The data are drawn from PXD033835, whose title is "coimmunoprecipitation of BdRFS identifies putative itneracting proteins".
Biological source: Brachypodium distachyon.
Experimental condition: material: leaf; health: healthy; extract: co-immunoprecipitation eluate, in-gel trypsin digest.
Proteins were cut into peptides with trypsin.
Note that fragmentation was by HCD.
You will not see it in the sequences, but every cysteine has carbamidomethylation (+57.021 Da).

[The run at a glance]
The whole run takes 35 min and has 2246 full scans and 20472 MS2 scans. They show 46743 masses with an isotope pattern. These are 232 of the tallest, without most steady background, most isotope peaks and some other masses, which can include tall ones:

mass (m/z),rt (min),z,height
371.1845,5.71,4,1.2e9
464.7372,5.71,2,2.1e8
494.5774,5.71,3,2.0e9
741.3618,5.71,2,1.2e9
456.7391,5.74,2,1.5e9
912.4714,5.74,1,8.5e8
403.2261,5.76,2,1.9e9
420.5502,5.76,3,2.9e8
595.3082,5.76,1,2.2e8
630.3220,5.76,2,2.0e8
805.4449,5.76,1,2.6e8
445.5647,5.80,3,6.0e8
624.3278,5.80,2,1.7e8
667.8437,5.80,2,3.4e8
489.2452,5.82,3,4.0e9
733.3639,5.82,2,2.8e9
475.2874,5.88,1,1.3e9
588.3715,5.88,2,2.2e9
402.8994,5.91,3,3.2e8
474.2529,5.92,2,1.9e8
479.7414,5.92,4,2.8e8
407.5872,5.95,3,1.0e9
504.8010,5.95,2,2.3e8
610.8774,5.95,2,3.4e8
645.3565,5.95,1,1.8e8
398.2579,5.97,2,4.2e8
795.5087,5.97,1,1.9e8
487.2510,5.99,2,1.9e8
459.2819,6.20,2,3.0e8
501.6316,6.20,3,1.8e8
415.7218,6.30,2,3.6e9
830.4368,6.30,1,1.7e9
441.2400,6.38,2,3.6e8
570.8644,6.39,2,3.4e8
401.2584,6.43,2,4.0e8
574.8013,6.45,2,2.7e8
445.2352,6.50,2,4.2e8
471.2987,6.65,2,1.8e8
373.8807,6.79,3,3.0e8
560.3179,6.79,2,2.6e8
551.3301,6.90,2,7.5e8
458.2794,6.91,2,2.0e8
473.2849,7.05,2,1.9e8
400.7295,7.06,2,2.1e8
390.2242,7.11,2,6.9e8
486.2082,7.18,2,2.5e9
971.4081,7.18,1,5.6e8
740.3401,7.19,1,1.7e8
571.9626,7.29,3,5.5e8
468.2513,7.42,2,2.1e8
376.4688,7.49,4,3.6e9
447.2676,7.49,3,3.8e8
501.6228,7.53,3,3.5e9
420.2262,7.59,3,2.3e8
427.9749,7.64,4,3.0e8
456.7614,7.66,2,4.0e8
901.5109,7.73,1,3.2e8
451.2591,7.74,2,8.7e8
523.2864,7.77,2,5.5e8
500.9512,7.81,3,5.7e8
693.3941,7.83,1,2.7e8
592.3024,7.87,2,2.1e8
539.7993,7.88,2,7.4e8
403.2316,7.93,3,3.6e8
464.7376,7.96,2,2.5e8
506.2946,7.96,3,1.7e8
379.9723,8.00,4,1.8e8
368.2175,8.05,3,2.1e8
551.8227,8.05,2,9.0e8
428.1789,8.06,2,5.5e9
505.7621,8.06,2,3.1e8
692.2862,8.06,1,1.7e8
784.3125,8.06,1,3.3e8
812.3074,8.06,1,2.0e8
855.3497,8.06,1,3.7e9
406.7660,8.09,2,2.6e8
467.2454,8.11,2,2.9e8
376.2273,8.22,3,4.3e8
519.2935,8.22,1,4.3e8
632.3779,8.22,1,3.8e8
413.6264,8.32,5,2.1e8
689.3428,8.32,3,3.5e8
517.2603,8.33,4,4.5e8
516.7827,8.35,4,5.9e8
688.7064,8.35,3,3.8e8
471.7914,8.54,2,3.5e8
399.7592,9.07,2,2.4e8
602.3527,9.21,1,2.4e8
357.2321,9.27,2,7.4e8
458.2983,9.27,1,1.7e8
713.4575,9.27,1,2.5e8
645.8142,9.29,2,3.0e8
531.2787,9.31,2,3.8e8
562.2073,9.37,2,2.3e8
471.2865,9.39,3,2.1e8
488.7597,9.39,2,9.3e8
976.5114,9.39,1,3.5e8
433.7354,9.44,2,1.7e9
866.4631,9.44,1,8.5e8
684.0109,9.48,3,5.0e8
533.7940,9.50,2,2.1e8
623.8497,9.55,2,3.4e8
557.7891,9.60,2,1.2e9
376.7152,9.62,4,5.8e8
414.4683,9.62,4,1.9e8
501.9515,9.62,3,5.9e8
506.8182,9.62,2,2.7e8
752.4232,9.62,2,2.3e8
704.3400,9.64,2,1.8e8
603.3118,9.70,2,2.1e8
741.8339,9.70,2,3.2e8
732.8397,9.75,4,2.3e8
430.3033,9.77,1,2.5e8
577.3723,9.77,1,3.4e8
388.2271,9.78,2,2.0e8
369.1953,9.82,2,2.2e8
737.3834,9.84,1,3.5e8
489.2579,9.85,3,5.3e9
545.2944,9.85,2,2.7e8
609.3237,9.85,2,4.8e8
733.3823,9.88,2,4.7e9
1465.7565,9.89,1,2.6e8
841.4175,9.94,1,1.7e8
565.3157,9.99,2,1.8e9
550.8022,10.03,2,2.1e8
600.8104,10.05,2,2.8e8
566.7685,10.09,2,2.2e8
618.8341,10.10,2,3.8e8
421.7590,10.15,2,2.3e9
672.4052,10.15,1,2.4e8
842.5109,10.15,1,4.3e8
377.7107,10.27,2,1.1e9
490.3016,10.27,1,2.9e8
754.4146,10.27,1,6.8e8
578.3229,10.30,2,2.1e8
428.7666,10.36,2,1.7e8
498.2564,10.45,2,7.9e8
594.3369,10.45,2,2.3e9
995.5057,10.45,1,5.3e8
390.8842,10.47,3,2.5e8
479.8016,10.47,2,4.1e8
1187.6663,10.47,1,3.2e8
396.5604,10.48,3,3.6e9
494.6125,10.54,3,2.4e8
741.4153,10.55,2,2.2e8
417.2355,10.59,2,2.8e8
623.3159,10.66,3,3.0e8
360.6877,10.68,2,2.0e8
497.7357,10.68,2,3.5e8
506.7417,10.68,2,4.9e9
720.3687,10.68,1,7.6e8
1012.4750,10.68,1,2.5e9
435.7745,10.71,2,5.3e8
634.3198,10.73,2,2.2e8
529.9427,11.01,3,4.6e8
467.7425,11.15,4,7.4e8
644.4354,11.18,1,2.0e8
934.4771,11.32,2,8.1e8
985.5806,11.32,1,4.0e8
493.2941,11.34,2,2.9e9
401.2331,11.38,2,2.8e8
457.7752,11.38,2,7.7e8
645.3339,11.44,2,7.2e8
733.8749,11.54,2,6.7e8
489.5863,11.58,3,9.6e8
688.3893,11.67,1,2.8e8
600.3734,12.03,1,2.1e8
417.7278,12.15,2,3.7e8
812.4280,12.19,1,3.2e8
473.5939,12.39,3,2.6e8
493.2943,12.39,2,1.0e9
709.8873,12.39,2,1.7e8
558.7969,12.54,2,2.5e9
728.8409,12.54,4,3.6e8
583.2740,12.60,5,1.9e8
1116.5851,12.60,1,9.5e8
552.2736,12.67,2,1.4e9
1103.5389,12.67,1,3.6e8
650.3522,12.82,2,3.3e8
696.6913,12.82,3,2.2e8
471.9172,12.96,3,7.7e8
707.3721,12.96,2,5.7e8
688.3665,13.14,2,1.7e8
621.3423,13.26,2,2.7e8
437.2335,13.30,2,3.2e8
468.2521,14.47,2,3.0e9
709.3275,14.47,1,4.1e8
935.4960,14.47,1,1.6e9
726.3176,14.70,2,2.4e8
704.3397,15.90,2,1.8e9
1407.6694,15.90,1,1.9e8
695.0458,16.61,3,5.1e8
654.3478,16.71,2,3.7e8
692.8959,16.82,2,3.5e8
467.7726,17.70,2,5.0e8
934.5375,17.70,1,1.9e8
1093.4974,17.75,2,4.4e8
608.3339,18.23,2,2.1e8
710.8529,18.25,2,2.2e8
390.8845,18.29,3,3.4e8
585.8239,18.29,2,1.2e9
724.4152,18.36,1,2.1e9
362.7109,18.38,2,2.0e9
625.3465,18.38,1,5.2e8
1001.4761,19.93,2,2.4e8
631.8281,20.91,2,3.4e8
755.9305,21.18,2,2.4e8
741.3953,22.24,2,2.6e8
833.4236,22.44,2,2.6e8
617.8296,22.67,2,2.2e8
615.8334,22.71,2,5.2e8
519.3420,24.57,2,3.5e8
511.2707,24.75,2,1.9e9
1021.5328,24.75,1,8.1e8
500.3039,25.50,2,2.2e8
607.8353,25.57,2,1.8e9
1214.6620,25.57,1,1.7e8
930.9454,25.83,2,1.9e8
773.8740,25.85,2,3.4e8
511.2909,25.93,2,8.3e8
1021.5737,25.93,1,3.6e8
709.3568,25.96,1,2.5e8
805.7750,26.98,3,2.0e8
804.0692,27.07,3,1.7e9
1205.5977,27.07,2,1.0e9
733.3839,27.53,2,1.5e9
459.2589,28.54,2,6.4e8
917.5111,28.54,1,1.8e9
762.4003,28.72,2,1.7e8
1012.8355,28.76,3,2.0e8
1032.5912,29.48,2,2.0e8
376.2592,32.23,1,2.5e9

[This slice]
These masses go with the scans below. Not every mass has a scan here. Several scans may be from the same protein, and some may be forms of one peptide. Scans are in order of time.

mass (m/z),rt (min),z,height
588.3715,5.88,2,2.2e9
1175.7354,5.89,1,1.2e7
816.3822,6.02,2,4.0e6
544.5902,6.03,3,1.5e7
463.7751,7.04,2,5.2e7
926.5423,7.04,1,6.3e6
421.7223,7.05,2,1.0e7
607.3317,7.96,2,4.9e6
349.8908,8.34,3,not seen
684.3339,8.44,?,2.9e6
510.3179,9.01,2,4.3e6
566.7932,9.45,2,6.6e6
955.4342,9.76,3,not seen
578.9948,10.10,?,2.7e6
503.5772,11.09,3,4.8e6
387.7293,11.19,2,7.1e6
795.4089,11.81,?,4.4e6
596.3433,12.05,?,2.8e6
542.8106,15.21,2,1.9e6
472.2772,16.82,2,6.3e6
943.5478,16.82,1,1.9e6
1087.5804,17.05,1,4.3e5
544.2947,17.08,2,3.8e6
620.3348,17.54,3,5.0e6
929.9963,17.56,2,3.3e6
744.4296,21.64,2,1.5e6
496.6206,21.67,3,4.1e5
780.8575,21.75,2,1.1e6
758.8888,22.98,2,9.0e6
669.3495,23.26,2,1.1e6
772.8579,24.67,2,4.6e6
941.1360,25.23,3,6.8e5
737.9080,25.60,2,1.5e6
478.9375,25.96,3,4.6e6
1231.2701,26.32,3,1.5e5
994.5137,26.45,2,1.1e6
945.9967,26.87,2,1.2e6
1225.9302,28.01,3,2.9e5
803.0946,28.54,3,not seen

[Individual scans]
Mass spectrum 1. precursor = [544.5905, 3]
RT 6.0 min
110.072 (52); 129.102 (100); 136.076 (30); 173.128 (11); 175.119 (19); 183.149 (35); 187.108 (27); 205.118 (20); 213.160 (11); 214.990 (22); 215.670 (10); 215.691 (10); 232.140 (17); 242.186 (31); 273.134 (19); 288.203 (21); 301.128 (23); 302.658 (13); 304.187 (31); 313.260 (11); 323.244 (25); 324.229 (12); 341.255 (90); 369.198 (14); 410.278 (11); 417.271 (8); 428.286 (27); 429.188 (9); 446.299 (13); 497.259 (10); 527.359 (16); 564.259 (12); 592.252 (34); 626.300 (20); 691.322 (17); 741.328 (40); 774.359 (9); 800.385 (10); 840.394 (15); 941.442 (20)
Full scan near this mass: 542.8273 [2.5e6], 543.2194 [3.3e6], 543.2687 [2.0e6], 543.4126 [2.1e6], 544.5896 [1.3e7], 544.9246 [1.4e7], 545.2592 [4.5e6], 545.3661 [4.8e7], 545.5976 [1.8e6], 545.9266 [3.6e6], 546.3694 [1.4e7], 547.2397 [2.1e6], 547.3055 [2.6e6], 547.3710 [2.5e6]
Possible peptides:
#1 HYAGYVTVDEQHGR | confident
Protein: Carboxypeptidase (LOC100843718, I1ITB7)
Interpreted peaks:
175.119: y1
232.140: y2
369.198: y3
497.259: y4
626.300: y5
741.328: y6
840.394: y7
941.442: y8
301.128: b2
429.188: b4
592.252: b5
691.322: b6
774.359: b7-H2O
273.134: a2
564.259: a5
110.072: imm. H
136.076: imm. Y

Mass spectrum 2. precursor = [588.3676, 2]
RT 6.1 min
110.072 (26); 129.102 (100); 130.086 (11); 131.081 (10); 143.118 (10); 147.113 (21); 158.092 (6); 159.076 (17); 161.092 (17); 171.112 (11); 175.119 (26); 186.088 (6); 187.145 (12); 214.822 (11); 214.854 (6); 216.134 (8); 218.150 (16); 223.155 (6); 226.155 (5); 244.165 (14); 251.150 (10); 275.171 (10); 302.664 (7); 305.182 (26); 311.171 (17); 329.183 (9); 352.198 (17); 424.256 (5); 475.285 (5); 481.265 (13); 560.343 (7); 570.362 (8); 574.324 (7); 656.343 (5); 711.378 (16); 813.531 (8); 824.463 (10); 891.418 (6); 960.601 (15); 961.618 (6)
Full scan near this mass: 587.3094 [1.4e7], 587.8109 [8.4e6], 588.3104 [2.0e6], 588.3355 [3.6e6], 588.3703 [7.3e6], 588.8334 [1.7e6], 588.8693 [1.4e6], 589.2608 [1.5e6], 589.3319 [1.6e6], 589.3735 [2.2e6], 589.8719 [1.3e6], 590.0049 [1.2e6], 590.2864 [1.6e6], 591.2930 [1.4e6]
Possible peptides:
#1 SKFNAVILKR | fairly confident
Protein: Large ribosomal subunit protein uL15/eL18 domain-containing protein (LOC100840309, I1HLM5)
Interpreted peaks:
175.119: y1
813.531: y7
960.601: y8
216.134: b2
158.092: y1-NH3
Probably co-isolated: TLHLHALDGAK, charge 2, m/z 588.33; its peaks: y1 147.113, y2 218.150, y3 275.171, b3 352.198, y7 711.378, y8 824.463

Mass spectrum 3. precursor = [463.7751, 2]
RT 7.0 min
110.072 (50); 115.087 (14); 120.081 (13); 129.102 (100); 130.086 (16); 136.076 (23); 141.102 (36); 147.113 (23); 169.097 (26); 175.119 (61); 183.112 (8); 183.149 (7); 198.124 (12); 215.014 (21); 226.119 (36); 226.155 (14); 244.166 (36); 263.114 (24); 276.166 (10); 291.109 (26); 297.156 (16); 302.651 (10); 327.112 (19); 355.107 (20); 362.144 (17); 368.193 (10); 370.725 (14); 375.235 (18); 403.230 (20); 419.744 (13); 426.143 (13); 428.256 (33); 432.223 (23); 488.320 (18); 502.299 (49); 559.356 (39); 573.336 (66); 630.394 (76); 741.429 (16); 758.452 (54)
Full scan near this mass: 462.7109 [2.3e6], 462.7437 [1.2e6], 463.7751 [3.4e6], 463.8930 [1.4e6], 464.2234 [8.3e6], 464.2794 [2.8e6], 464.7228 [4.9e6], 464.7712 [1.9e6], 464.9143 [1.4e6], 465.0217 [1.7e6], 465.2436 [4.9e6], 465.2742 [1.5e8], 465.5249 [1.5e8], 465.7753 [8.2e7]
Possible peptides:
#1 APQAALVTR | confident
Protein: Carboxypeptidase (LOC100843718, I1ITB7)
Interpreted peaks:
175.119: y1
276.166: y2
375.235: y3
488.320: y4
559.356: y5
630.394: y6
758.452: y7
428.256: y8²⁺
169.097: b2
297.156: b3
368.193: b4
741.429: y7-NH3
370.725: y7-H2O²⁺
419.744: y8-NH3²⁺
141.102: a2

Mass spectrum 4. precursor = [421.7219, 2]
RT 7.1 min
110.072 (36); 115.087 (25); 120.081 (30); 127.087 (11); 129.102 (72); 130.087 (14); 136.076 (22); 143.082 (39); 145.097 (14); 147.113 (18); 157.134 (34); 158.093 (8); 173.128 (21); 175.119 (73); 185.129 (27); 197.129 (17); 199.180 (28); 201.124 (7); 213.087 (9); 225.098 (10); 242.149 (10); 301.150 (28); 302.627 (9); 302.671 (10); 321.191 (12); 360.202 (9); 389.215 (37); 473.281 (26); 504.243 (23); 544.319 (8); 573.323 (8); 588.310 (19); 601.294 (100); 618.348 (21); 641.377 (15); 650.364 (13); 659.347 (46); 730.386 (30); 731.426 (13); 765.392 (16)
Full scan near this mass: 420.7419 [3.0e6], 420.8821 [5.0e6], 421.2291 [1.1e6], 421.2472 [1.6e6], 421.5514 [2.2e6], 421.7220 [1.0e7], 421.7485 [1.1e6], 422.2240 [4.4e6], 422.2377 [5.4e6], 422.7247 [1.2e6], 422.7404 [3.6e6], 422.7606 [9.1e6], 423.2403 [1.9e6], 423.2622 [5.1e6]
Possible peptides:
#1 AAVPDVDR | confident
Protein: Glutathione S-transferase (LOC100822632, I1HNH0)
Interpreted peaks:
175.119: y1
389.215: y3
504.243: y4
601.294: y5
301.150: y5²⁺
143.082: b2
242.149: b3
158.093: y1-NH3
321.191: b4-H2O
115.087: a2

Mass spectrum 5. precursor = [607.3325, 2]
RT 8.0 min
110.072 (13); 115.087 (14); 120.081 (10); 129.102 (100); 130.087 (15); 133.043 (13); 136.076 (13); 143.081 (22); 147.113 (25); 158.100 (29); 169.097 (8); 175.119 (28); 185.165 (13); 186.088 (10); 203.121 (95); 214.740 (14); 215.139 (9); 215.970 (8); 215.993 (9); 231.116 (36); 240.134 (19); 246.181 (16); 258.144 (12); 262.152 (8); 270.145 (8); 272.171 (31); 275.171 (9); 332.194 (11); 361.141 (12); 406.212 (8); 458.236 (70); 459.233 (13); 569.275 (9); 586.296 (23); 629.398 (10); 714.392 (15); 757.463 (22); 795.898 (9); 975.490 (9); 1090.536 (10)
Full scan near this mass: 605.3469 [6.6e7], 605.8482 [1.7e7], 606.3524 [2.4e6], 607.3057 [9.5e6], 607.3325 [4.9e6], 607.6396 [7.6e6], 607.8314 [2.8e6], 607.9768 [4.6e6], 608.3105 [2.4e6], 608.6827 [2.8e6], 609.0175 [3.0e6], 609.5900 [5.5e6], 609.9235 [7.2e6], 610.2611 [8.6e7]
Possible peptides:
#1 AAANEGAAVALQK | fairly confident
Protein: Glutathione S-transferase (LOC100822632, I1HNH0)
Interpreted peaks:
147.113: y1
275.171: y2
629.398: y6
757.463: y8
143.081: b2
129.102: y1-H2O
130.087: y1-NH3
258.144: y2-NH3
115.087: a2

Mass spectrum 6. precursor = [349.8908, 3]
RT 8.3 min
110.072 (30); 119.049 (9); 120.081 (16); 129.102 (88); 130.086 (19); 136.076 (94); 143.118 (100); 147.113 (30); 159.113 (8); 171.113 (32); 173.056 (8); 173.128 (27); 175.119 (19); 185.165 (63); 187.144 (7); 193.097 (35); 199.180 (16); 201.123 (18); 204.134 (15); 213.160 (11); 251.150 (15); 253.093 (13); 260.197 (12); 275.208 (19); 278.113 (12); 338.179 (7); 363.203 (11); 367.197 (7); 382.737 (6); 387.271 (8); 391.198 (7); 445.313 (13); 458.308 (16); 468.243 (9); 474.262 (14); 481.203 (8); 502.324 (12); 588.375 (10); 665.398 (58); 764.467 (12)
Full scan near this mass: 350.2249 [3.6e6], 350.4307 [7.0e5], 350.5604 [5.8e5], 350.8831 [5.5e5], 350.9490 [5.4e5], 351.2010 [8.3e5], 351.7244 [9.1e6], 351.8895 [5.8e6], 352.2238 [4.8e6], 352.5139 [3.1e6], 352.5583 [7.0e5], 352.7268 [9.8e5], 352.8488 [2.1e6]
Possible peptides:
#1 LVAVGYGIKK | confident
Protein: Translation elongation factor EF1B beta/delta subunit guanine nucleotide exchange domain-containing protein (LOC100821681, I1GRG5)
Interpreted peaks:
147.113: y1
275.208: y2
445.313: y4
665.398: y6
764.467: y7
382.737: y7²⁺
213.160: b2
129.102: y1-H2O
130.086: y1-NH3
185.165: a2
278.113: internal-GYG
391.198: internal-AVGY
136.076: imm. Y

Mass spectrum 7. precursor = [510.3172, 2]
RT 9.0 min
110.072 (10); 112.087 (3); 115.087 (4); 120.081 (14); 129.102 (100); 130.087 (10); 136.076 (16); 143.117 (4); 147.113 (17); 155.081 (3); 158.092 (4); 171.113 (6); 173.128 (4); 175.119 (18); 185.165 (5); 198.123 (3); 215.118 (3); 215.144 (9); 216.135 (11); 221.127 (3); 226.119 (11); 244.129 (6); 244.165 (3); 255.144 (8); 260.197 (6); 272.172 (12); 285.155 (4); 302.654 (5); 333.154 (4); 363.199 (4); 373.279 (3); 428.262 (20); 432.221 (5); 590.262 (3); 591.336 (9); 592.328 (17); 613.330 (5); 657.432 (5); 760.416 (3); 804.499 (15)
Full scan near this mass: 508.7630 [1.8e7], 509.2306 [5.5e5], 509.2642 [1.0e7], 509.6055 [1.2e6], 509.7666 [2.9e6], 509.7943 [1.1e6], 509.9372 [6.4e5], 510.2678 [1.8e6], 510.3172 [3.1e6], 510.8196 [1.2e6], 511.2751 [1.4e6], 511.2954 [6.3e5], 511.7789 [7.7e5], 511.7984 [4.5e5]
Compared with scan 2, the neutral mass is about 156.10 Da lighter. Recurring here: scan 2's b2. Shifted by that mass: that scan's y7 to 657.432 (y6 here), y8 to 804.499 (y7 here).
Possible peptides:
#1 SKFNAVILK | confident
Protein: Large ribosomal subunit protein uL15/eL18 domain-containing protein (LOC100840309, I1HLM5)
Interpreted peaks:
147.113: y1
260.197: y2
373.279: y3
657.432: y6
804.499: y7
216.135: b2
363.199: b3
129.102: y1-H2O
130.087: y1-NH3
198.123: b2-H2O
428.262: b8-H2O²⁺
285.155: internal-NAV
333.154: internal-FNA
432.221: internal-FNAV
120.081: imm. F

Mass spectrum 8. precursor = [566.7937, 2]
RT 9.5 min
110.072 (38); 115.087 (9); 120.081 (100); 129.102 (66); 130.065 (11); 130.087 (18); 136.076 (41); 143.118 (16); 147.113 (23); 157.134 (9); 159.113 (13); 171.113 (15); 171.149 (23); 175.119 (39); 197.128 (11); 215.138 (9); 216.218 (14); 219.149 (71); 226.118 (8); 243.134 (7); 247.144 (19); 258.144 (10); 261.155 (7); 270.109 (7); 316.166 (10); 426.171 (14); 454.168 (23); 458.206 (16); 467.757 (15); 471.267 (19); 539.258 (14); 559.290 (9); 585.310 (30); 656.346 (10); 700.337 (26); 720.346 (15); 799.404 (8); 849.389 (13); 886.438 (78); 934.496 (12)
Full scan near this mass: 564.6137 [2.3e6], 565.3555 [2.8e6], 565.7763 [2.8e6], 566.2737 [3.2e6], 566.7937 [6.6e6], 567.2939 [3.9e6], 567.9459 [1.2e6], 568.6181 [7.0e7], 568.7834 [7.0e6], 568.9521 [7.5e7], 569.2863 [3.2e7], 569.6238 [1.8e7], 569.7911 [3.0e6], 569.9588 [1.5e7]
Possible peptides:
#1 FVSVDNPQAR | confident
Protein: Riboflavin biosynthesis protein PYRR, chloroplastic (LOC100843272, A0A0Q3IFR2)
Interpreted peaks:
175.119: y1
471.267: y4
585.310: y5
700.337: y6
799.404: y7
886.438: y8
247.144: b2
316.166: b3-H2O
219.149: a2
226.118: internal-PQ
120.081: imm. F

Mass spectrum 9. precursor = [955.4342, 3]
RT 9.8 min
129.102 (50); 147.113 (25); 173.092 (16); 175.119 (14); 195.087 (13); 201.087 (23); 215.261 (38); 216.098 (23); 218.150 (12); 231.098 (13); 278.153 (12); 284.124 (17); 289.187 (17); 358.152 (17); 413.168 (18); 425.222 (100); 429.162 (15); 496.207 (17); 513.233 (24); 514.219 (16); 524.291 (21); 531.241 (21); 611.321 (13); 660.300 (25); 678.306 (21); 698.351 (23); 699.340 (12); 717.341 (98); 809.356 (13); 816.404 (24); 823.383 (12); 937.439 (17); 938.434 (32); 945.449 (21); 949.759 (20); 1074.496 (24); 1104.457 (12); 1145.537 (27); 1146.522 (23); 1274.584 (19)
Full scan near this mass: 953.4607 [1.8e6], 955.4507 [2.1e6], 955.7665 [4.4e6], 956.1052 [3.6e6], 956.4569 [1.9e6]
Possible peptides:
#1 EATETEEAKDAETGKEAEEVPSEDAAK | fairly confident
Protein: MBD domain-containing protein (LOC100825551, I1IMB4)
Interpreted peaks:
147.113: y1
218.150: y2
289.187: y3
717.341: y7
816.404: y8
945.449: y9
1074.496: y10
1145.537: y11
1274.584: y12
938.434: y18²⁺
201.087: b2
1104.457: b10
129.102: y1-H2O
699.340: y7-H2O
284.124: b3-H2O
413.168: b4-H2O
514.219: b5-H2O
173.092: a2
949.759: p-NH3³⁺
231.098: internal-TE
429.162: internal-PSED

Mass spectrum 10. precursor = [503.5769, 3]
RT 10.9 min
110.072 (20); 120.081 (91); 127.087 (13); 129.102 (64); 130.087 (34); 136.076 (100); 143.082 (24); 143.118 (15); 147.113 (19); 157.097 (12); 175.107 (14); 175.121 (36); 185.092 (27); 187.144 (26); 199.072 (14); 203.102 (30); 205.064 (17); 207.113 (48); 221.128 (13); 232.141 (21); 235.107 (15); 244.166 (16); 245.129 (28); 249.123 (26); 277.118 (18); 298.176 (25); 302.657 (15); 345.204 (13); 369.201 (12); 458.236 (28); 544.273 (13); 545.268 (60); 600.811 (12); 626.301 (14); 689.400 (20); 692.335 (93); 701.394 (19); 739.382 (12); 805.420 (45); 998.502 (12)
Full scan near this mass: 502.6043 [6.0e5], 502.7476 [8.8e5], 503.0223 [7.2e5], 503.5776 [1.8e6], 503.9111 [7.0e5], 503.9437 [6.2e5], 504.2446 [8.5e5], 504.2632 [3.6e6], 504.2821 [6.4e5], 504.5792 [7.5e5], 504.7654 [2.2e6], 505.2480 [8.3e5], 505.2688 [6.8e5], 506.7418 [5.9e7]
Possible peptides:
#1 AYFEASTLQEHGR | confident
Protein: S-methyl-5-thioribose kinase (LOC100837535, I1J366)
Interpreted peaks:
175.121: y1
232.141: y2
369.201: y3
626.301: y5
739.382: y6
998.502: y9
235.107: b2
207.113: a2
110.072: imm. H
120.081: imm. F
136.076: imm. Y

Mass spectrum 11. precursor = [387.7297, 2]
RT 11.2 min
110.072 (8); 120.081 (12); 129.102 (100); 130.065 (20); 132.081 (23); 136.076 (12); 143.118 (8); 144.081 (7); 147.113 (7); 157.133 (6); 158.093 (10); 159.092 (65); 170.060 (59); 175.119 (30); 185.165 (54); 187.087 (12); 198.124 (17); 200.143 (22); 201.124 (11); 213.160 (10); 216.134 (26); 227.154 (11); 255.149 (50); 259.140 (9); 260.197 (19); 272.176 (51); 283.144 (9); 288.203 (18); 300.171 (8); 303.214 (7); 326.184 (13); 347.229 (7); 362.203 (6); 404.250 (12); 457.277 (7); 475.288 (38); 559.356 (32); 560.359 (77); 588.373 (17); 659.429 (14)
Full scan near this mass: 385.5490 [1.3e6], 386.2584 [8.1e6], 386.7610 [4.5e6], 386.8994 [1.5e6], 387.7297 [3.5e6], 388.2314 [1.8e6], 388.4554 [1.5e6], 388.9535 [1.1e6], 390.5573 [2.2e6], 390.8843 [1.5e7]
Possible peptides:
#1 WLAGSKL | confident
Protein: Carboxypeptidase (LOC100843718, I1ITB7)
Interpreted peaks:
260.197: y2
347.229: y3
404.250: y4
475.288: y5
588.373: y6
300.171: b2
457.277: y5-H2O
272.176: a2
159.092: imm. W

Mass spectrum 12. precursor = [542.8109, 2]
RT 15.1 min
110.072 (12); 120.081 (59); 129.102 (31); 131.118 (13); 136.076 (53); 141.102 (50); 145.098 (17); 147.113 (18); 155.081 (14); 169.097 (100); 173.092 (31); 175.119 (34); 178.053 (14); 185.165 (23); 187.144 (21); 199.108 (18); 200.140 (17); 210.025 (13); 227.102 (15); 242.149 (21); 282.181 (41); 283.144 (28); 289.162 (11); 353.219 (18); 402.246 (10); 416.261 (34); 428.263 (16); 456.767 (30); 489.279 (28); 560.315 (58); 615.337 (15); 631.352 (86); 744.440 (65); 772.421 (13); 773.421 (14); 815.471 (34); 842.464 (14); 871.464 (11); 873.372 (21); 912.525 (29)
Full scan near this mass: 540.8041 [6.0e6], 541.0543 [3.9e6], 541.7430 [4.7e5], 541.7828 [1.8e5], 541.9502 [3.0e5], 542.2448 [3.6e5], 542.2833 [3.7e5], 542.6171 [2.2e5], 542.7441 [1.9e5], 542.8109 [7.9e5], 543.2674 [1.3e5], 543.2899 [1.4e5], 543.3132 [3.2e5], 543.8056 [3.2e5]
Possible peptides:
#1 ATPALAASLGGR | confident
Protein: S-methyl-5-thioribose kinase (LOC100837535, I1J366)
Interpreted peaks:
175.119: y1
289.162: y3
402.246: y4
489.279: y5
560.315: y6
631.352: y7
744.440: y8
815.471: y9
912.525: y10
456.767: y10²⁺
173.092: b2
155.081: b2-H2O
145.098: a2
242.149: a3
141.102: internal-PA-CO
169.097: internal-PA
199.108: internal-TP
282.181: internal-PAL
353.219: internal-PALA

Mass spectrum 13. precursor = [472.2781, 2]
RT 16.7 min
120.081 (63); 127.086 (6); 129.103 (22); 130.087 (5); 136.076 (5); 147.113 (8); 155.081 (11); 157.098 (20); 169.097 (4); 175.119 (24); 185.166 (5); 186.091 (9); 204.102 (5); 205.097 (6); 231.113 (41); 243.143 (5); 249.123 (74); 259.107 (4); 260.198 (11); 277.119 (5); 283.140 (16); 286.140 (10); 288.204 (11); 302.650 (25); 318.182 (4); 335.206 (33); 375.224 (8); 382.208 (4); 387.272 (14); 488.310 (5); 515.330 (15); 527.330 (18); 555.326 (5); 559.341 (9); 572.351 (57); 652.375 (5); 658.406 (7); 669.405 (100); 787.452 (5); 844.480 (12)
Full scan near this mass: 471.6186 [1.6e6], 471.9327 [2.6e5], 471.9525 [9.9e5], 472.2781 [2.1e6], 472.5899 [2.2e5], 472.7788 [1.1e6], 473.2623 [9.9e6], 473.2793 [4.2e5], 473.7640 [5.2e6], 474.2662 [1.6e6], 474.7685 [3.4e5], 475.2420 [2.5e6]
Possible peptides:
#1 VGEVALDLK | confident
Protein: Large ribosomal subunit protein uL4c (LOC100845528, I1H755)
Interpreted peaks:
147.113: y1
260.198: y2
375.224: y3
488.310: y4
559.341: y5
658.406: y6
787.452: y7
844.480: y8
157.098: b2
286.140: b3
130.087: y1-NH3
129.103: a2
Probably co-isolated: EFPGQVLR, charge 2, m/z 473.26; its peaks: y1 175.119, b2 277.119, y2 288.204, y3 387.272, y4 515.330, y5 572.351, y6 669.405

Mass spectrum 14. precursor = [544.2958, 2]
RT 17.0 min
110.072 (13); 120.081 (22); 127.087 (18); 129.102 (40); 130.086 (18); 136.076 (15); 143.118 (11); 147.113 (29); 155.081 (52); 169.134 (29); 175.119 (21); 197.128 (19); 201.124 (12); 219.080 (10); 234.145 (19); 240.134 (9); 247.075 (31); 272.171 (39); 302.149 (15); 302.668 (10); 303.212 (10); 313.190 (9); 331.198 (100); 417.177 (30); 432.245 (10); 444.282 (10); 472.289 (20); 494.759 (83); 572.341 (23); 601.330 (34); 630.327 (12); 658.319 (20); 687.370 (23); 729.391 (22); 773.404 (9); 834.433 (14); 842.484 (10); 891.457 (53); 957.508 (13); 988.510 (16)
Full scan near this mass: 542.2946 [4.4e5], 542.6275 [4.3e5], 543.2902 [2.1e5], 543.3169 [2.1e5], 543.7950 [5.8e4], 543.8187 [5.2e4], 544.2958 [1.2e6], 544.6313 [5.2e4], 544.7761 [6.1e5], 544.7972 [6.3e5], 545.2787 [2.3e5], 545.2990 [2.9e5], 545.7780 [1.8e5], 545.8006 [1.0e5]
Possible peptides:
#1 VPGFDGALPSK | confident
Protein: Carboxypeptidase (LOC100843718, I1ITB7)
Interpreted peaks:
147.113: y1
234.145: y2
331.198: y3
444.282: y4
572.341: y6
687.370: y7
834.433: y8
891.457: y9
988.510: y10
494.759: y10²⁺
197.128: b2
129.102: y1-H2O
130.086: y1-NH3
313.190: y3-H2O
169.134: a2
127.087: internal-PG-CO
155.081: internal-PG
302.149: internal-PGF
417.177: internal-PGFD
120.081: imm. F

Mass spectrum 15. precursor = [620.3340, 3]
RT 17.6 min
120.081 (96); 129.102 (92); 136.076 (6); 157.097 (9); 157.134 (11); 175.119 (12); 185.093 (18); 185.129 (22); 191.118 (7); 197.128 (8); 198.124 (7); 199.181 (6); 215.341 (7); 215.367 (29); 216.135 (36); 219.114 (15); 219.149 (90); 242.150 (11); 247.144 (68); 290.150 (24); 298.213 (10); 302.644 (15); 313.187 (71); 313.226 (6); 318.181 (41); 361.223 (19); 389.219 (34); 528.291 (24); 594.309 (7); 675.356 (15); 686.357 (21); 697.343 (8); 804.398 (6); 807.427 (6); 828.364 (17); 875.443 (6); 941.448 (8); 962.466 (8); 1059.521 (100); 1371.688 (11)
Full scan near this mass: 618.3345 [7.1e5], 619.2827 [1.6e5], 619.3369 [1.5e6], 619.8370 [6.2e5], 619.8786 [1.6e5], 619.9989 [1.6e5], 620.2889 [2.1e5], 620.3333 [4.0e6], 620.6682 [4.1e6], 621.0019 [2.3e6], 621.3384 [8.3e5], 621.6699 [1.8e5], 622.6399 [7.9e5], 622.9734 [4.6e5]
Possible peptides:
#1 VFAAVPSKPSAEFPNAAR | confident
Protein: Translation elongation factor EF1B beta/delta subunit guanine nucleotide exchange domain-containing protein (LOC100821681, I1GRG5)
Interpreted peaks:
175.119: y1
528.291: y5
675.356: y6
804.398: y7
875.443: y8
962.466: y9
1059.521: y10
594.309: y11²⁺
1371.688: y13
686.357: y13²⁺
247.144: b2
318.181: b3
389.219: b4
807.427: b16²⁺
219.149: a2
361.223: a4
157.097: internal-PS-CO
185.093: internal-PS
191.118: internal-FA-CO
197.128: internal-VP
198.124: internal-SK-H2O
216.135: internal-SK
219.114: internal-FA
242.150: internal-AAV
290.150: internal-FAA
313.187: internal-PSK
120.081: imm. F

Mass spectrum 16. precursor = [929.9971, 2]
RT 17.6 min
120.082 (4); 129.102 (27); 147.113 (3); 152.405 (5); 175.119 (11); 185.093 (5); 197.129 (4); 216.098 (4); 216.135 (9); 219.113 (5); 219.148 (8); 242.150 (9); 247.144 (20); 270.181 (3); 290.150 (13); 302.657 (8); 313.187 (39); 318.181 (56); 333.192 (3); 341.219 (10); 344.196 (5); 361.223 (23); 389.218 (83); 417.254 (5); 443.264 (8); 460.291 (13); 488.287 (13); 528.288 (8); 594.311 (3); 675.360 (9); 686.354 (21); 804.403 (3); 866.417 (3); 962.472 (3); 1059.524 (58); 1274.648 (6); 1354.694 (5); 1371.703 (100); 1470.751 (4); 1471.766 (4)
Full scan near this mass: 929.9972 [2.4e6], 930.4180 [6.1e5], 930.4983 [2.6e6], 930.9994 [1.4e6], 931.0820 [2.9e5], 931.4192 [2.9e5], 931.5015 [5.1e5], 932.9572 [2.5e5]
Same neutral mass as scan 15, at another charge and at about the same time. The peaks in common include scan 15's y5, y6, y7, y9, y10, y11²⁺, y13 and y13²⁺.
Possible peptides:
#1 VFAAVPSKPSAEFPNAAR | confident
Protein: Translation elongation factor EF1B beta/delta subunit guanine nucleotide exchange domain-containing protein (LOC100821681, I1GRG5)
Interpreted peaks:
175.119: y1
528.288: y5
675.360: y6
804.403: y7
962.472: y9
1059.524: y10
594.311: y11²⁺
1274.648: y12
1371.703: y13
686.354: y13²⁺
247.144: b2
318.181: b3
389.218: b4
488.287: b5
219.148: a2
361.223: a4
460.291: a5
185.093: internal-PS
197.129: internal-VP
216.135: internal-SK
219.113: internal-FA
242.150: internal-AAV
290.150: internal-FAA
313.187: internal-PSK
120.082: imm. F

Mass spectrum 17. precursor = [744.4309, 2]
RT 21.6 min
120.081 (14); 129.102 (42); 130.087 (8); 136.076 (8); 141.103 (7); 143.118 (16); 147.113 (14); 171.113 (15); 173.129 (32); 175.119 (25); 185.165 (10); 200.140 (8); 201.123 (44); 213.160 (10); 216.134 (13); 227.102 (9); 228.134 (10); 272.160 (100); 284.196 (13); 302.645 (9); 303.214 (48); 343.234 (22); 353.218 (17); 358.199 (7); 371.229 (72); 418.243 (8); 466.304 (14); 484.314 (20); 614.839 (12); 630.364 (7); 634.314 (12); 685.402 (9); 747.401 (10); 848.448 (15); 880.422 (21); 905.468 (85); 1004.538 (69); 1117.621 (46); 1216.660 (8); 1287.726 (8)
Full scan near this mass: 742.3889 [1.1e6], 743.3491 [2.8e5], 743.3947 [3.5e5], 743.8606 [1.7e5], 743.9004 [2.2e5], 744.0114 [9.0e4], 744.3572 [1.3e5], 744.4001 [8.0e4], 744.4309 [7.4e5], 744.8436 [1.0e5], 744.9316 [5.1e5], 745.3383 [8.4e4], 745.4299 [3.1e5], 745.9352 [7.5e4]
Possible peptides:
#1 SIAVIVGTITDDKR | confident
Protein: Large ribosomal subunit protein uL15/eL18 domain-containing protein (LOC100840309, I1HLM5)
Interpreted peaks:
175.119: y1
303.214: y2
418.243: y3
634.314: y5
747.401: y6
848.448: y7
905.468: y8
1004.538: y9
1117.621: y10
1287.726: y12
201.123: b2
272.160: b3
371.229: b4
484.314: b5
353.218: b4-H2O
466.304: b5-H2O
173.129: a2
343.234: a4
143.118: internal-AV-CO
171.113: internal-AV
185.165: internal-VI-CO
213.160: internal-VI
284.196: internal-IAV

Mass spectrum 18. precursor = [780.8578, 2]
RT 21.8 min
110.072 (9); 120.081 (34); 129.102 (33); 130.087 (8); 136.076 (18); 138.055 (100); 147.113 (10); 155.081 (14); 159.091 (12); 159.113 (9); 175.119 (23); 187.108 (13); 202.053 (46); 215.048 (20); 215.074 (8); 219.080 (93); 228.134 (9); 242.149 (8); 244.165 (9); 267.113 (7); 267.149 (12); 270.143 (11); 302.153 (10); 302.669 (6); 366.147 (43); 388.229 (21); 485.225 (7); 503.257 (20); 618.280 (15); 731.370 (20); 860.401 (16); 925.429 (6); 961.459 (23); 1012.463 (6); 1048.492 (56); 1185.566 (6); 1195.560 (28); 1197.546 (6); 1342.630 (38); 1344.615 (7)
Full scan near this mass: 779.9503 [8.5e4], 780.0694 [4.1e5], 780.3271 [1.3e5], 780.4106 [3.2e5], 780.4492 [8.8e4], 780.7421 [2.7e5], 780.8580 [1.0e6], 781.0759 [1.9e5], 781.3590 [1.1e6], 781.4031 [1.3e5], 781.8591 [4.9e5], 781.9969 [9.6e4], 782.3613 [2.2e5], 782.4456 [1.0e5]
Possible peptides:
#1 AM[+15.9949]FFSTELDDNVR | confident
Protein: Large ribosomal subunit protein uL4c (LOC100845528, I1H755)
Interpreted peaks:
175.119: y1
388.229: y3
503.257: y4
618.280: y5
731.370: y6
961.459: y8
1048.492: y9
1195.560: y10
1342.630: y11
219.080: b2
366.147: b3
155.081: b2-CH4SO
302.153: b3-CH4SO
120.081: imm. F

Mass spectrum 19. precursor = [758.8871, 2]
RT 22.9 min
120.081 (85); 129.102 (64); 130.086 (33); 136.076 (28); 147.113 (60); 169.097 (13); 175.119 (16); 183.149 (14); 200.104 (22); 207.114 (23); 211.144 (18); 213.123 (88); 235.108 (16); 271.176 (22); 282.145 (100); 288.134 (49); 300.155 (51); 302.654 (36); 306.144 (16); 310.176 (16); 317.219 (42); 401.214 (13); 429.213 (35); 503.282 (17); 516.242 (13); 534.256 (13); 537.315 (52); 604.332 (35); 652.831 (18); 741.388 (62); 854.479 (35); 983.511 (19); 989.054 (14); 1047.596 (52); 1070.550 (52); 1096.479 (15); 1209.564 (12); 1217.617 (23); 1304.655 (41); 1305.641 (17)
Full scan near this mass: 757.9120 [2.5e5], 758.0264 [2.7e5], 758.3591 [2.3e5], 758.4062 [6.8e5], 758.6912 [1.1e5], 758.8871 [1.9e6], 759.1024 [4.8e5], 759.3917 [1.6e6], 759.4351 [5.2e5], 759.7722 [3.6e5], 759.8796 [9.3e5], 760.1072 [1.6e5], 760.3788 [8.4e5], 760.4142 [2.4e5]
Possible peptides:
#1 [+42.0106]-AVSFSELHTADGLK | confident
Protein: Translation elongation factor EF1B beta/delta subunit guanine nucleotide exchange domain-containing protein (LOC100821681, I1GRG5)
Interpreted peaks:
147.113: y1
317.219: y3
503.282: y5
604.332: y6
741.388: y7
854.479: y8
983.511: y9
1070.550: y10
1217.617: y11
1304.655: y12
652.831: y12²⁺
213.123: b2
300.155: b3
534.256: b5
129.102: y1-H2O
130.086: y1-NH3
282.145: b3-H2O
429.213: b4-H2O
516.242: b5-H2O
207.114: internal-SF-CO
235.108: internal-SF
120.081: imm. F

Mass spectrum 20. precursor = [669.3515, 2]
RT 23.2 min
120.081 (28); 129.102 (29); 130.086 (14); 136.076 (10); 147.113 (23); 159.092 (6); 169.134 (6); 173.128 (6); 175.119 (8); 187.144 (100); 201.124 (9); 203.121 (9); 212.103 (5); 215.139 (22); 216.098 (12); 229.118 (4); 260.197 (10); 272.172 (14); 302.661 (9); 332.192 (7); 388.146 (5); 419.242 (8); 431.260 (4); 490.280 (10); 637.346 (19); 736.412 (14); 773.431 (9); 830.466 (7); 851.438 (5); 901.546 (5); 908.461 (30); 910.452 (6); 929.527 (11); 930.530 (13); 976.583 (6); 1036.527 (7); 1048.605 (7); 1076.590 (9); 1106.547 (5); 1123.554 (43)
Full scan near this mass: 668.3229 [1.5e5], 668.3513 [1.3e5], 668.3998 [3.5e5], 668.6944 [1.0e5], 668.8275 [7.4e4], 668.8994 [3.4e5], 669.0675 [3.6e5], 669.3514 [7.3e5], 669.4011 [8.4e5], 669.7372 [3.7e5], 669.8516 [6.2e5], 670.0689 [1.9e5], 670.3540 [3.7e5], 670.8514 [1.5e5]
Possible peptides:
#1 TISQGDVFAFPR | confident
Protein: Germin-like protein (LOC100846595, I1HDW6)
Interpreted peaks:
175.119: y1
272.172: y2
419.242: y3
490.280: y4
637.346: y5
736.412: y6
851.438: y7
908.461: y8
1036.527: y9
1123.554: y10
215.139: b2
187.144: a2
173.128: internal-IS-CO
201.124: internal-IS
216.098: internal-SQ
388.146: internal-SQGD
120.081: imm. F

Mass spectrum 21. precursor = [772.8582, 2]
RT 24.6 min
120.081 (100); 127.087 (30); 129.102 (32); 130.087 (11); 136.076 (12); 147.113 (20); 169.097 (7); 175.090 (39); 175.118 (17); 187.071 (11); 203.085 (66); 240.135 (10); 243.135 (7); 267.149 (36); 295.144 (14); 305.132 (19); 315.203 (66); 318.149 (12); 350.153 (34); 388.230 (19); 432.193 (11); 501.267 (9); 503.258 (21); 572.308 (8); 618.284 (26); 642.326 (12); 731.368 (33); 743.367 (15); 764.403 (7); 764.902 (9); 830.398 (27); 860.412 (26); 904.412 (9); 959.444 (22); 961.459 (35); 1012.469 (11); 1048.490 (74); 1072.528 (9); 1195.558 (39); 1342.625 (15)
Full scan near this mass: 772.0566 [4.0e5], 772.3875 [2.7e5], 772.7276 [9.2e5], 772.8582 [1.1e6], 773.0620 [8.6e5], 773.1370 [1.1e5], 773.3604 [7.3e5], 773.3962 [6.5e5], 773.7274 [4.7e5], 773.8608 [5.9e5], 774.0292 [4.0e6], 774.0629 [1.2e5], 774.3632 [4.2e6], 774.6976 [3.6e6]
Relative to scan 18, this peptide measures about 16.00 Da lighter. Recurring here: that scan's y3, y4, y5, y6, y8, y9, y10 and y11. Moved by the same mass: scan 18's b2 to 203.085, b3 to 350.153.
Possible peptides:
#1 AMFFSTELDDNVR | confident
Protein: Large ribosomal subunit protein uL4c (LOC100845528, I1H755)
Interpreted peaks:
175.118: y1
388.230: y3
503.258: y4
618.284: y5
731.368: y6
860.412: y7
961.459: y8
1048.490: y9
1195.558: y10
1342.625: y11
203.085: b2
350.153: b3
175.090: a2
243.135: internal-EL
267.149: internal-FF-CO
295.144: internal-FF
120.081: imm. F

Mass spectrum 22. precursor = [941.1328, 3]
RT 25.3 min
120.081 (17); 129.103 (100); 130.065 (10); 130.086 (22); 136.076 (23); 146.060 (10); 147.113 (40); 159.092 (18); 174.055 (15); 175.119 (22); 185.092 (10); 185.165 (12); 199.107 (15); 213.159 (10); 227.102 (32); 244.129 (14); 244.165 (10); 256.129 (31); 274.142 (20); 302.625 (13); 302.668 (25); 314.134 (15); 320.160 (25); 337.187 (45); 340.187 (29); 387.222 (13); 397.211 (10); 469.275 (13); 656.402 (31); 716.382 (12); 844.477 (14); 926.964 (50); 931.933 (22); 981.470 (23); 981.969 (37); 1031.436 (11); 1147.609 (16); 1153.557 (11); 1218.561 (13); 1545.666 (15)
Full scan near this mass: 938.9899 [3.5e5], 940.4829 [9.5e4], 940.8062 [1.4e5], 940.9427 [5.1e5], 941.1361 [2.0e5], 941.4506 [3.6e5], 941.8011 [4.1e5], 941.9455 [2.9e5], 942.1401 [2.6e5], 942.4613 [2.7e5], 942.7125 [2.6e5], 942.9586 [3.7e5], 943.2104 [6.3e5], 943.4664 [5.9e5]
Possible peptides:
#1 SSVLMDVKPWDDETDMKKLEEAVR | fairly confident
Protein: Translation elongation factor EF1B beta/delta subunit guanine nucleotide exchange domain-containing protein (LOC100821681, I1GRG5)
Interpreted peaks:
175.119: y1
716.382: y6
844.477: y7
981.470: y16²⁺
274.142: b3
387.222: b4
256.129: b3-H2O
159.092: imm. W
981.969: y16²⁺ 13C

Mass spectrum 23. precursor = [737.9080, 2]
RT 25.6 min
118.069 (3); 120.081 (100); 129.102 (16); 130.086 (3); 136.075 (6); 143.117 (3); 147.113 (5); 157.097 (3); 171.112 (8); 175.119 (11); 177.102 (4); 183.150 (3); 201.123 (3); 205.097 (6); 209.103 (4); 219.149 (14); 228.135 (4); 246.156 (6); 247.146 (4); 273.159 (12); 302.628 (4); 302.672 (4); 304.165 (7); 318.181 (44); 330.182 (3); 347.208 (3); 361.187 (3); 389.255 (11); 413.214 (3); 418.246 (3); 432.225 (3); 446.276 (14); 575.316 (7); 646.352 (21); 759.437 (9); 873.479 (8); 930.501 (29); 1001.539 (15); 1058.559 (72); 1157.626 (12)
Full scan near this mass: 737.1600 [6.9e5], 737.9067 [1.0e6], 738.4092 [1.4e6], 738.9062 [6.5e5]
Possible peptides:
#1 LGFVGAGNLAESIAR | confident
Protein: Pyrroline-5-carboxylate reductase (LOC100832429, I1HV71)
Interpreted peaks:
175.119: y1
246.156: y2
446.276: y4
575.316: y5
646.352: y6
759.437: y7
873.479: y8
930.501: y9
1001.539: y10
1058.559: y11
1157.626: y12
171.112: b2
318.181: b3
143.117: a2
129.102: internal-VG-CO
157.097: internal-VG
177.102: internal-GF-CO
201.123: internal-SI
205.097: internal-GF
219.149: internal-FV-CO
228.135: internal-NL
247.146: internal-FV
304.165: internal-GFV
361.187: internal-GFVG
120.081: imm. F

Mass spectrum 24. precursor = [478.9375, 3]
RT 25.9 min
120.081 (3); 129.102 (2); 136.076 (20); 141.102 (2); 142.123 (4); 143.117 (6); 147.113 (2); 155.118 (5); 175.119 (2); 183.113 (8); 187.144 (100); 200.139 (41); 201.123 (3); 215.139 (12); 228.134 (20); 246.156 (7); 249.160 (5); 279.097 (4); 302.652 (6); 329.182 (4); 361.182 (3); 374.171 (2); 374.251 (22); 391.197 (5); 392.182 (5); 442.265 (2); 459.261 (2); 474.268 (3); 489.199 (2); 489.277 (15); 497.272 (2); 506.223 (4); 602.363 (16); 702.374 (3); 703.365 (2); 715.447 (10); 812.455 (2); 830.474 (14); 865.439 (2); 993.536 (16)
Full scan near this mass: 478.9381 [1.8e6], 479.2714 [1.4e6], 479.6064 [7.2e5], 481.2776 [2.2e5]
Possible peptides:
#1 TLNLYDILDARK | confident
Protein: Large ribosomal subunit protein uL4c (LOC100845528, I1H755)
Interpreted peaks:
147.113: y1
374.251: y3
489.277: y4
602.363: y5
715.447: y6
830.474: y7
993.536: y8
497.272: y8²⁺
215.139: b2
329.182: b3
442.265: b4
129.102: y1-H2O
812.455: y7-H2O
187.144: a2
200.139: internal-LN-CO
228.134: internal-LN
279.097: internal-YD
391.197: internal-NLY
392.182: internal-LYD
506.223: internal-NLYD
136.076: imm. Y

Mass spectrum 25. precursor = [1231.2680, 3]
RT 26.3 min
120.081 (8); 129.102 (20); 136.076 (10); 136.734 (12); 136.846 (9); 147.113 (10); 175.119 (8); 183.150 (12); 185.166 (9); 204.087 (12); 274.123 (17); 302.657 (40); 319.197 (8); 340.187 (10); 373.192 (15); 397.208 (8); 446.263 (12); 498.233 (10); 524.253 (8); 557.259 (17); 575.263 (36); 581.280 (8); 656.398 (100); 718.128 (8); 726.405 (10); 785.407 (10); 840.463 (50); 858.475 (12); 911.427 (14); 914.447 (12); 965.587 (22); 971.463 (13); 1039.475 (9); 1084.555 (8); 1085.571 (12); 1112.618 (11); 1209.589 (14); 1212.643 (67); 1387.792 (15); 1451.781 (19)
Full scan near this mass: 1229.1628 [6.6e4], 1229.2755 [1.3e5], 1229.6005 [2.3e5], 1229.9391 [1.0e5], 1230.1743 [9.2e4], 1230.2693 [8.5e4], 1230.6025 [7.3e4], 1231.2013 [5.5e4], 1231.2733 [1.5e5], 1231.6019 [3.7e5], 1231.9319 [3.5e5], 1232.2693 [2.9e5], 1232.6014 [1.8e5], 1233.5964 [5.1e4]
Possible peptides:
#1 RPEDIGAGDQGIM[+15.9949]FGYATDETPELM[+15.9949]PLSHVLATK | fairly confident
Protein: S-adenosylmethionine synthase (LOC100843457, I1HF18)
Interpreted peaks:
147.113: y1
319.197: y3
965.587: y9
1112.618: y10
1451.781: y13
726.405: y13²⁺
498.233: b4
911.427: b9
1039.475: b10
1209.589: b12
129.102: y1-H2O
1387.792: y13-CH4SO
340.187: internal-PEL
120.081: imm. F
136.076: imm. Y

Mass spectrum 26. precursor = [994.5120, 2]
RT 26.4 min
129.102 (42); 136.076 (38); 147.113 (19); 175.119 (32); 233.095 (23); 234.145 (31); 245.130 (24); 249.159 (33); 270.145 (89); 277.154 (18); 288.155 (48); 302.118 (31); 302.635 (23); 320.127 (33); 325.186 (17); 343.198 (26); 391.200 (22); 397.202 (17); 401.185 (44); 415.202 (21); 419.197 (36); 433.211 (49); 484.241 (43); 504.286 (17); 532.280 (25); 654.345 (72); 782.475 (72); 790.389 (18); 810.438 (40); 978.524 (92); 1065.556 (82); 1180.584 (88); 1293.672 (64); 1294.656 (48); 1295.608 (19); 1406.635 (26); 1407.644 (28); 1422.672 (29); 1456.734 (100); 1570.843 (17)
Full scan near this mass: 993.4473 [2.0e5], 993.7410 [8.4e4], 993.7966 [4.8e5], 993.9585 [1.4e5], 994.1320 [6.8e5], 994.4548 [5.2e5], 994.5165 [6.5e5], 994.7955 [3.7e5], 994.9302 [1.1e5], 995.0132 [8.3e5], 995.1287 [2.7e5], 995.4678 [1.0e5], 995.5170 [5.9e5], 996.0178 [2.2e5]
Possible peptides:
#1 VSTMIYLDSPAGVGLSYSK | confident
Protein: Carboxypeptidase (LOC100843718, I1ITB7)
Interpreted peaks:
147.113: y1
234.145: y2
484.241: y4
654.345: y6
810.438: y8
978.524: y10
1065.556: y11
1180.584: y12
1293.672: y13
1456.734: y14
288.155: b3
419.197: b4
532.280: b5
129.102: y1-H2O
270.145: b3-H2O
401.185: b4-H2O
391.200: a4
504.286: a5
233.095: internal-TM
245.130: internal-MI
249.159: internal-IY-CO
277.154: internal-IY
302.118: internal-STM-H2O
320.127: internal-STM
325.186: internal-PAGV
433.211: internal-STMI
136.076: imm. Y

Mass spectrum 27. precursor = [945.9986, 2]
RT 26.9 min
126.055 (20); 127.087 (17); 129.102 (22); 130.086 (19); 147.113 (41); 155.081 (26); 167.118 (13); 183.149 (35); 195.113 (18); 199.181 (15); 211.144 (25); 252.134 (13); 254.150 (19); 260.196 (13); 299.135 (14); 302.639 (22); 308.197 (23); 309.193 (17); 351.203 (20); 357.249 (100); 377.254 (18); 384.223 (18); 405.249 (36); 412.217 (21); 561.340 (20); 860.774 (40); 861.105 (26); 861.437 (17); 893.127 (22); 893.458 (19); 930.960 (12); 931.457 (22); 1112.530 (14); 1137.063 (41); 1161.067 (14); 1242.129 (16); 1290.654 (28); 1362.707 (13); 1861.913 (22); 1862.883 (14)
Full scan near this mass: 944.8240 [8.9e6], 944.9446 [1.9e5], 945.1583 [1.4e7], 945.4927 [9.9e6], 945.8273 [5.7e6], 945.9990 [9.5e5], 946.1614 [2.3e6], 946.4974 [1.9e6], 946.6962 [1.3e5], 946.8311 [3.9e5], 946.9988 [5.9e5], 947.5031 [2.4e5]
Possible peptides:
#1 IINAGGECLTFDQLALR | tentative
#2 EELGRGGSGVVYRGVLDK | doubtful
Protein: Large ribosomal subunit protein uL15/eL18 domain-containing protein (LOC100840309, I1HLM5), if the peptide is right
Interpreted peaks for the first candidate:
199.181: a2
Probably co-isolated: VGPPPLPSGGLPGTENSDEARDFALPLK, charge 3, m/z 944.50; its peaks: y1 147.113, b3 254.150, y2 260.196, b4 351.203, y3 357.249, b6 561.340

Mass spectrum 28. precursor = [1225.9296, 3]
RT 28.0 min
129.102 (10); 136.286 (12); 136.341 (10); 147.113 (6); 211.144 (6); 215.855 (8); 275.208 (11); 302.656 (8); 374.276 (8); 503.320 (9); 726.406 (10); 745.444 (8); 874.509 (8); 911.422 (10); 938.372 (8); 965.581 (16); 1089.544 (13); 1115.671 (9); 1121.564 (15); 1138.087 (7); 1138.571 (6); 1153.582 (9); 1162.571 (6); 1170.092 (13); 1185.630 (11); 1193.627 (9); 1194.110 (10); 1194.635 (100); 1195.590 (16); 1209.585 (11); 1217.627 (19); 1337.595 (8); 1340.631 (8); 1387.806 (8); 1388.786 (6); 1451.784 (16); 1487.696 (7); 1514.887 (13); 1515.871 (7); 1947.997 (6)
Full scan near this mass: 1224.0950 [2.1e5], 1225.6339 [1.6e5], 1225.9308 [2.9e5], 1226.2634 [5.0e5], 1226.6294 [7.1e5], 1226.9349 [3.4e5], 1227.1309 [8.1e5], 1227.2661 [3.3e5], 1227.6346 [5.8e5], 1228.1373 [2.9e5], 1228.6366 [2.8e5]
Compared with scan 25, the neutral mass is about 16.02 Da lighter. Shared peaks include that scan's b9, b12, y1, y9, y13 and y13²⁺.
Possible peptides:
#1 RPEDIGAGDQGIMFGYATDETPELM[+15.9949]PLSHVLATK | tentative
Protein: S-adenosylmethionine synthase (LOC100843457, I1HF18), if the peptide is right
Interpreted peaks:
147.113: y1
965.581: y9
1451.784: y13
726.406: y13²⁺
911.422: b9
1209.585: b12
1340.631: b13
1487.696: b14
129.102: y1-H2O
Probably co-isolated: LPM[+15.9949]FGCTDATQVLKELEEVKK, charge 2, m/z 1226.63; its peaks: b2 211.144, y2 275.208, y3 374.276, y4 503.320, y6 745.444, b8 938.372, y9 1115.671, b12 1337.595, y13 1514.887, y17 1947.997

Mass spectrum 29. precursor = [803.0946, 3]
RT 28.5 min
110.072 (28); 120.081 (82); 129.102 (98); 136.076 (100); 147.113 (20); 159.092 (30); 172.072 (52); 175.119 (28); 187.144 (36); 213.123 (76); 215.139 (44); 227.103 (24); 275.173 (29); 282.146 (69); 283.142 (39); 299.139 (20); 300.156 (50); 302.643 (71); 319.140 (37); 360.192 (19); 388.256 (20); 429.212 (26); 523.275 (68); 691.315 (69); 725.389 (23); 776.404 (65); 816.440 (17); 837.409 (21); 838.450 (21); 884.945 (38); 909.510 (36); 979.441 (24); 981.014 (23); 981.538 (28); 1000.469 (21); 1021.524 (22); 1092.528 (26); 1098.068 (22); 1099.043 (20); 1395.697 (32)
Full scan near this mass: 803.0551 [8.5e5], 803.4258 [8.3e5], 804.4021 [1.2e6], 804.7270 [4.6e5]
Against scan 19, the neutral mass is about 890.50 Da heavier. Shared peaks include that scan's b2, b3 and y1. Shifted by that mass, divided by the ion's charge: that scan's y12²⁺ to 1098.068 (y21²⁺ here).
Possible peptides:
#1 [+42.0106]-AVSFSELHTADGLKALEAHLAGK | fairly confident
Protein: Translation elongation factor EF1B beta/delta subunit guanine nucleotide exchange domain-containing protein (LOC100821681, I1GRG5)
Interpreted peaks:
147.113: y1
275.173: y3
388.256: y4
725.389: y7
909.510: y9
816.440: y16²⁺
981.014: y19²⁺
1098.068: y21²⁺
213.123: b2
300.156: b3
129.102: y1-H2O
282.146: b3-H2O
429.212: b4-H2O
776.404: b15-H2O²⁺
110.072: imm. H
120.081: imm. F

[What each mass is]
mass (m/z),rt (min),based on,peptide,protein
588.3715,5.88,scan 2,SKFNAVILKR,Large ribosomal subunit protein uL15/eL18 domain-containing protein (I1HLM5)
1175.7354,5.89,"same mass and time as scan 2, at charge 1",SKFNAVILKR,Large ribosomal subunit protein uL15/eL18 domain-containing protein (I1HLM5)
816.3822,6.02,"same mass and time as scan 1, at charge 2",HYAGYVTVDEQHGR,Carboxypeptidase (I1ITB7)
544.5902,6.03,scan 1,HYAGYVTVDEQHGR,Carboxypeptidase (I1ITB7)
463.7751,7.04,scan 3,APQAALVTR,Carboxypeptidase (I1ITB7)
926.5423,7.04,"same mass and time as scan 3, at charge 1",APQAALVTR,Carboxypeptidase (I1ITB7)
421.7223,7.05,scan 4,AAVPDVDR,Glutathione S-transferase (I1HNH0)
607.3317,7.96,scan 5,AAANEGAAVALQK,Glutathione S-transferase (I1HNH0)
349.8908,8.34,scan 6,LVAVGYGIKK,Translation elongation factor EF1B beta/delta subunit guanine nucleotide exchange domain-containing protein (I1GRG5)
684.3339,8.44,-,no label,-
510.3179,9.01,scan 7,SKFNAVILK,Large ribosomal subunit protein uL15/eL18 domain-containing protein (I1HLM5)
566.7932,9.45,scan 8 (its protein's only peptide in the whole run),FVSVDNPQAR,"Riboflavin biosynthesis protein PYRR, chloroplastic (A0A0Q3IFR2) (rests on one peptide)"
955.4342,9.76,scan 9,EATETEEAKDAETGKEAEEVPSEDAAK,MBD domain-containing protein (I1IMB4)
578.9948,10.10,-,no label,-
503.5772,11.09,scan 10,AYFEASTLQEHGR,S-methyl-5-thioribose kinase (I1J366)
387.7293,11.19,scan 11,WLAGSKL,Carboxypeptidase (I1ITB7)
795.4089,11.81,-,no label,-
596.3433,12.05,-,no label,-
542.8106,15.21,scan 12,ATPALAASLGGR,S-methyl-5-thioribose kinase (I1J366)
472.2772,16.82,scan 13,VGEVALDLK,Large ribosomal subunit protein uL4c (I1H755)
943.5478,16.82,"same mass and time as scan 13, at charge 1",VGEVALDLK,Large ribosomal subunit protein uL4c (I1H755)
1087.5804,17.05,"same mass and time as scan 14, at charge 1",VPGFDGALPSK,Carboxypeptidase (I1ITB7)
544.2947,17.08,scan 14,VPGFDGALPSK,Carboxypeptidase (I1ITB7)
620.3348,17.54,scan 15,VFAAVPSKPSAEFPNAAR,Translation elongation factor EF1B beta/delta subunit guanine nucleotide exchange domain-containing protein (I1GRG5)
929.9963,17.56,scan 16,VFAAVPSKPSAEFPNAAR,Translation elongation factor EF1B beta/delta subunit guanine nucleotide exchange domain-containing protein (I1GRG5)
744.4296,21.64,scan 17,SIAVIVGTITDDKR,Large ribosomal subunit protein uL15/eL18 domain-containing protein (I1HLM5)
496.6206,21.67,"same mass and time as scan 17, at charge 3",SIAVIVGTITDDKR,Large ribosomal subunit protein uL15/eL18 domain-containing protein (I1HLM5)
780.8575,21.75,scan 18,AM[+15.9949]FFSTELDDNVR,Large ribosomal subunit protein uL4c (I1H755)
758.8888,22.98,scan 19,[+42.0106]-AVSFSELHTADGLK,Translation elongation factor EF1B beta/delta subunit guanine nucleotide exchange domain-containing protein (I1GRG5)
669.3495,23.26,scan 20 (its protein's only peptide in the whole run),TISQGDVFAFPR,Germin-like protein (I1HDW6) (rests on one peptide)
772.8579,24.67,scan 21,AMFFSTELDDNVR,Large ribosomal subunit protein uL4c (I1H755)
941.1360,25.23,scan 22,SSVLMDVKPWDDETDMKKLEEAVR,Translation elongation factor EF1B beta/delta subunit guanine nucleotide exchange domain-containing protein (I1GRG5)
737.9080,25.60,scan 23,LGFVGAGNLAESIAR,Pyrroline-5-carboxylate reductase (I1HV71)
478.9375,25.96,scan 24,TLNLYDILDARK,Large ribosomal subunit protein uL4c (I1H755)
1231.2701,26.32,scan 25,RPEDIGAGDQGIM[+15.9949]FGYATDETPELM[+15.9949]PLSHVLATK,S-adenosylmethionine synthase (I1HF18)
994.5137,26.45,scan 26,VSTMIYLDSPAGVGLSYSK,Carboxypeptidase (I1ITB7)
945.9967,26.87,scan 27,IINAGGECLTFDQLALR (uncertain),"Large ribosomal subunit protein uL15/eL18 domain-containing protein (I1HLM5), if the peptide is right"
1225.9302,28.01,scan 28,RPEDIGAGDQGIMFGYATDETPELM[+15.9949]PLSHVLATK (uncertain),"S-adenosylmethionine synthase (I1HF18), if the peptide is right"
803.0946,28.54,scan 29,[+42.0106]-AVSFSELHTADGLKALEAHLAGK,Translation elongation factor EF1B beta/delta subunit guanine nucleotide exchange domain-containing protein (I1GRG5)

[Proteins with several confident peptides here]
- Scans 1, 3, 11, 14 and 26: 5 peptides of Carboxypeptidase (LOC100843718, I1ITB7). These scans cover residues 26-59, 124-142 and 486-492 of its 492 residues.
- Scans 2, 7 and 17: 3 peptides of Large ribosomal subunit protein uL15/eL18 domain-containing protein (LOC100840309, I1HLM5). These scans cover residues 42-51 and 78-91 of its 188 residues. Scan 27 may belong here too.
- Scans 4 and 5: 2 peptides of Glutathione S-transferase (LOC100822632, I1HNH0). These scans cover residues 130-142 and 211-218 of its 240 residues.
- Scans 6, 15, 16, 19, 22 and 29: 5 peptides of Translation elongation factor EF1B beta/delta subunit guanine nucleotide exchange domain-containing protein (LOC100821681, I1GRG5). These scans cover residues 2-24, 39-56, 131-154 and 168-177 of its 219 residues.
- Scans 10 and 12: 2 peptides of S-methyl-5-thioribose kinase (LOC100837535, I1J366). These scans cover residues 26-37 and 87-99 of its 426 residues.
- Scans 13, 18, 21 and 24: 3 peptides of Large ribosomal subunit protein uL4c (LOC100845528, I1H755). These scans cover residues 73-81, 216-228 and 244-255 of its 313 residues.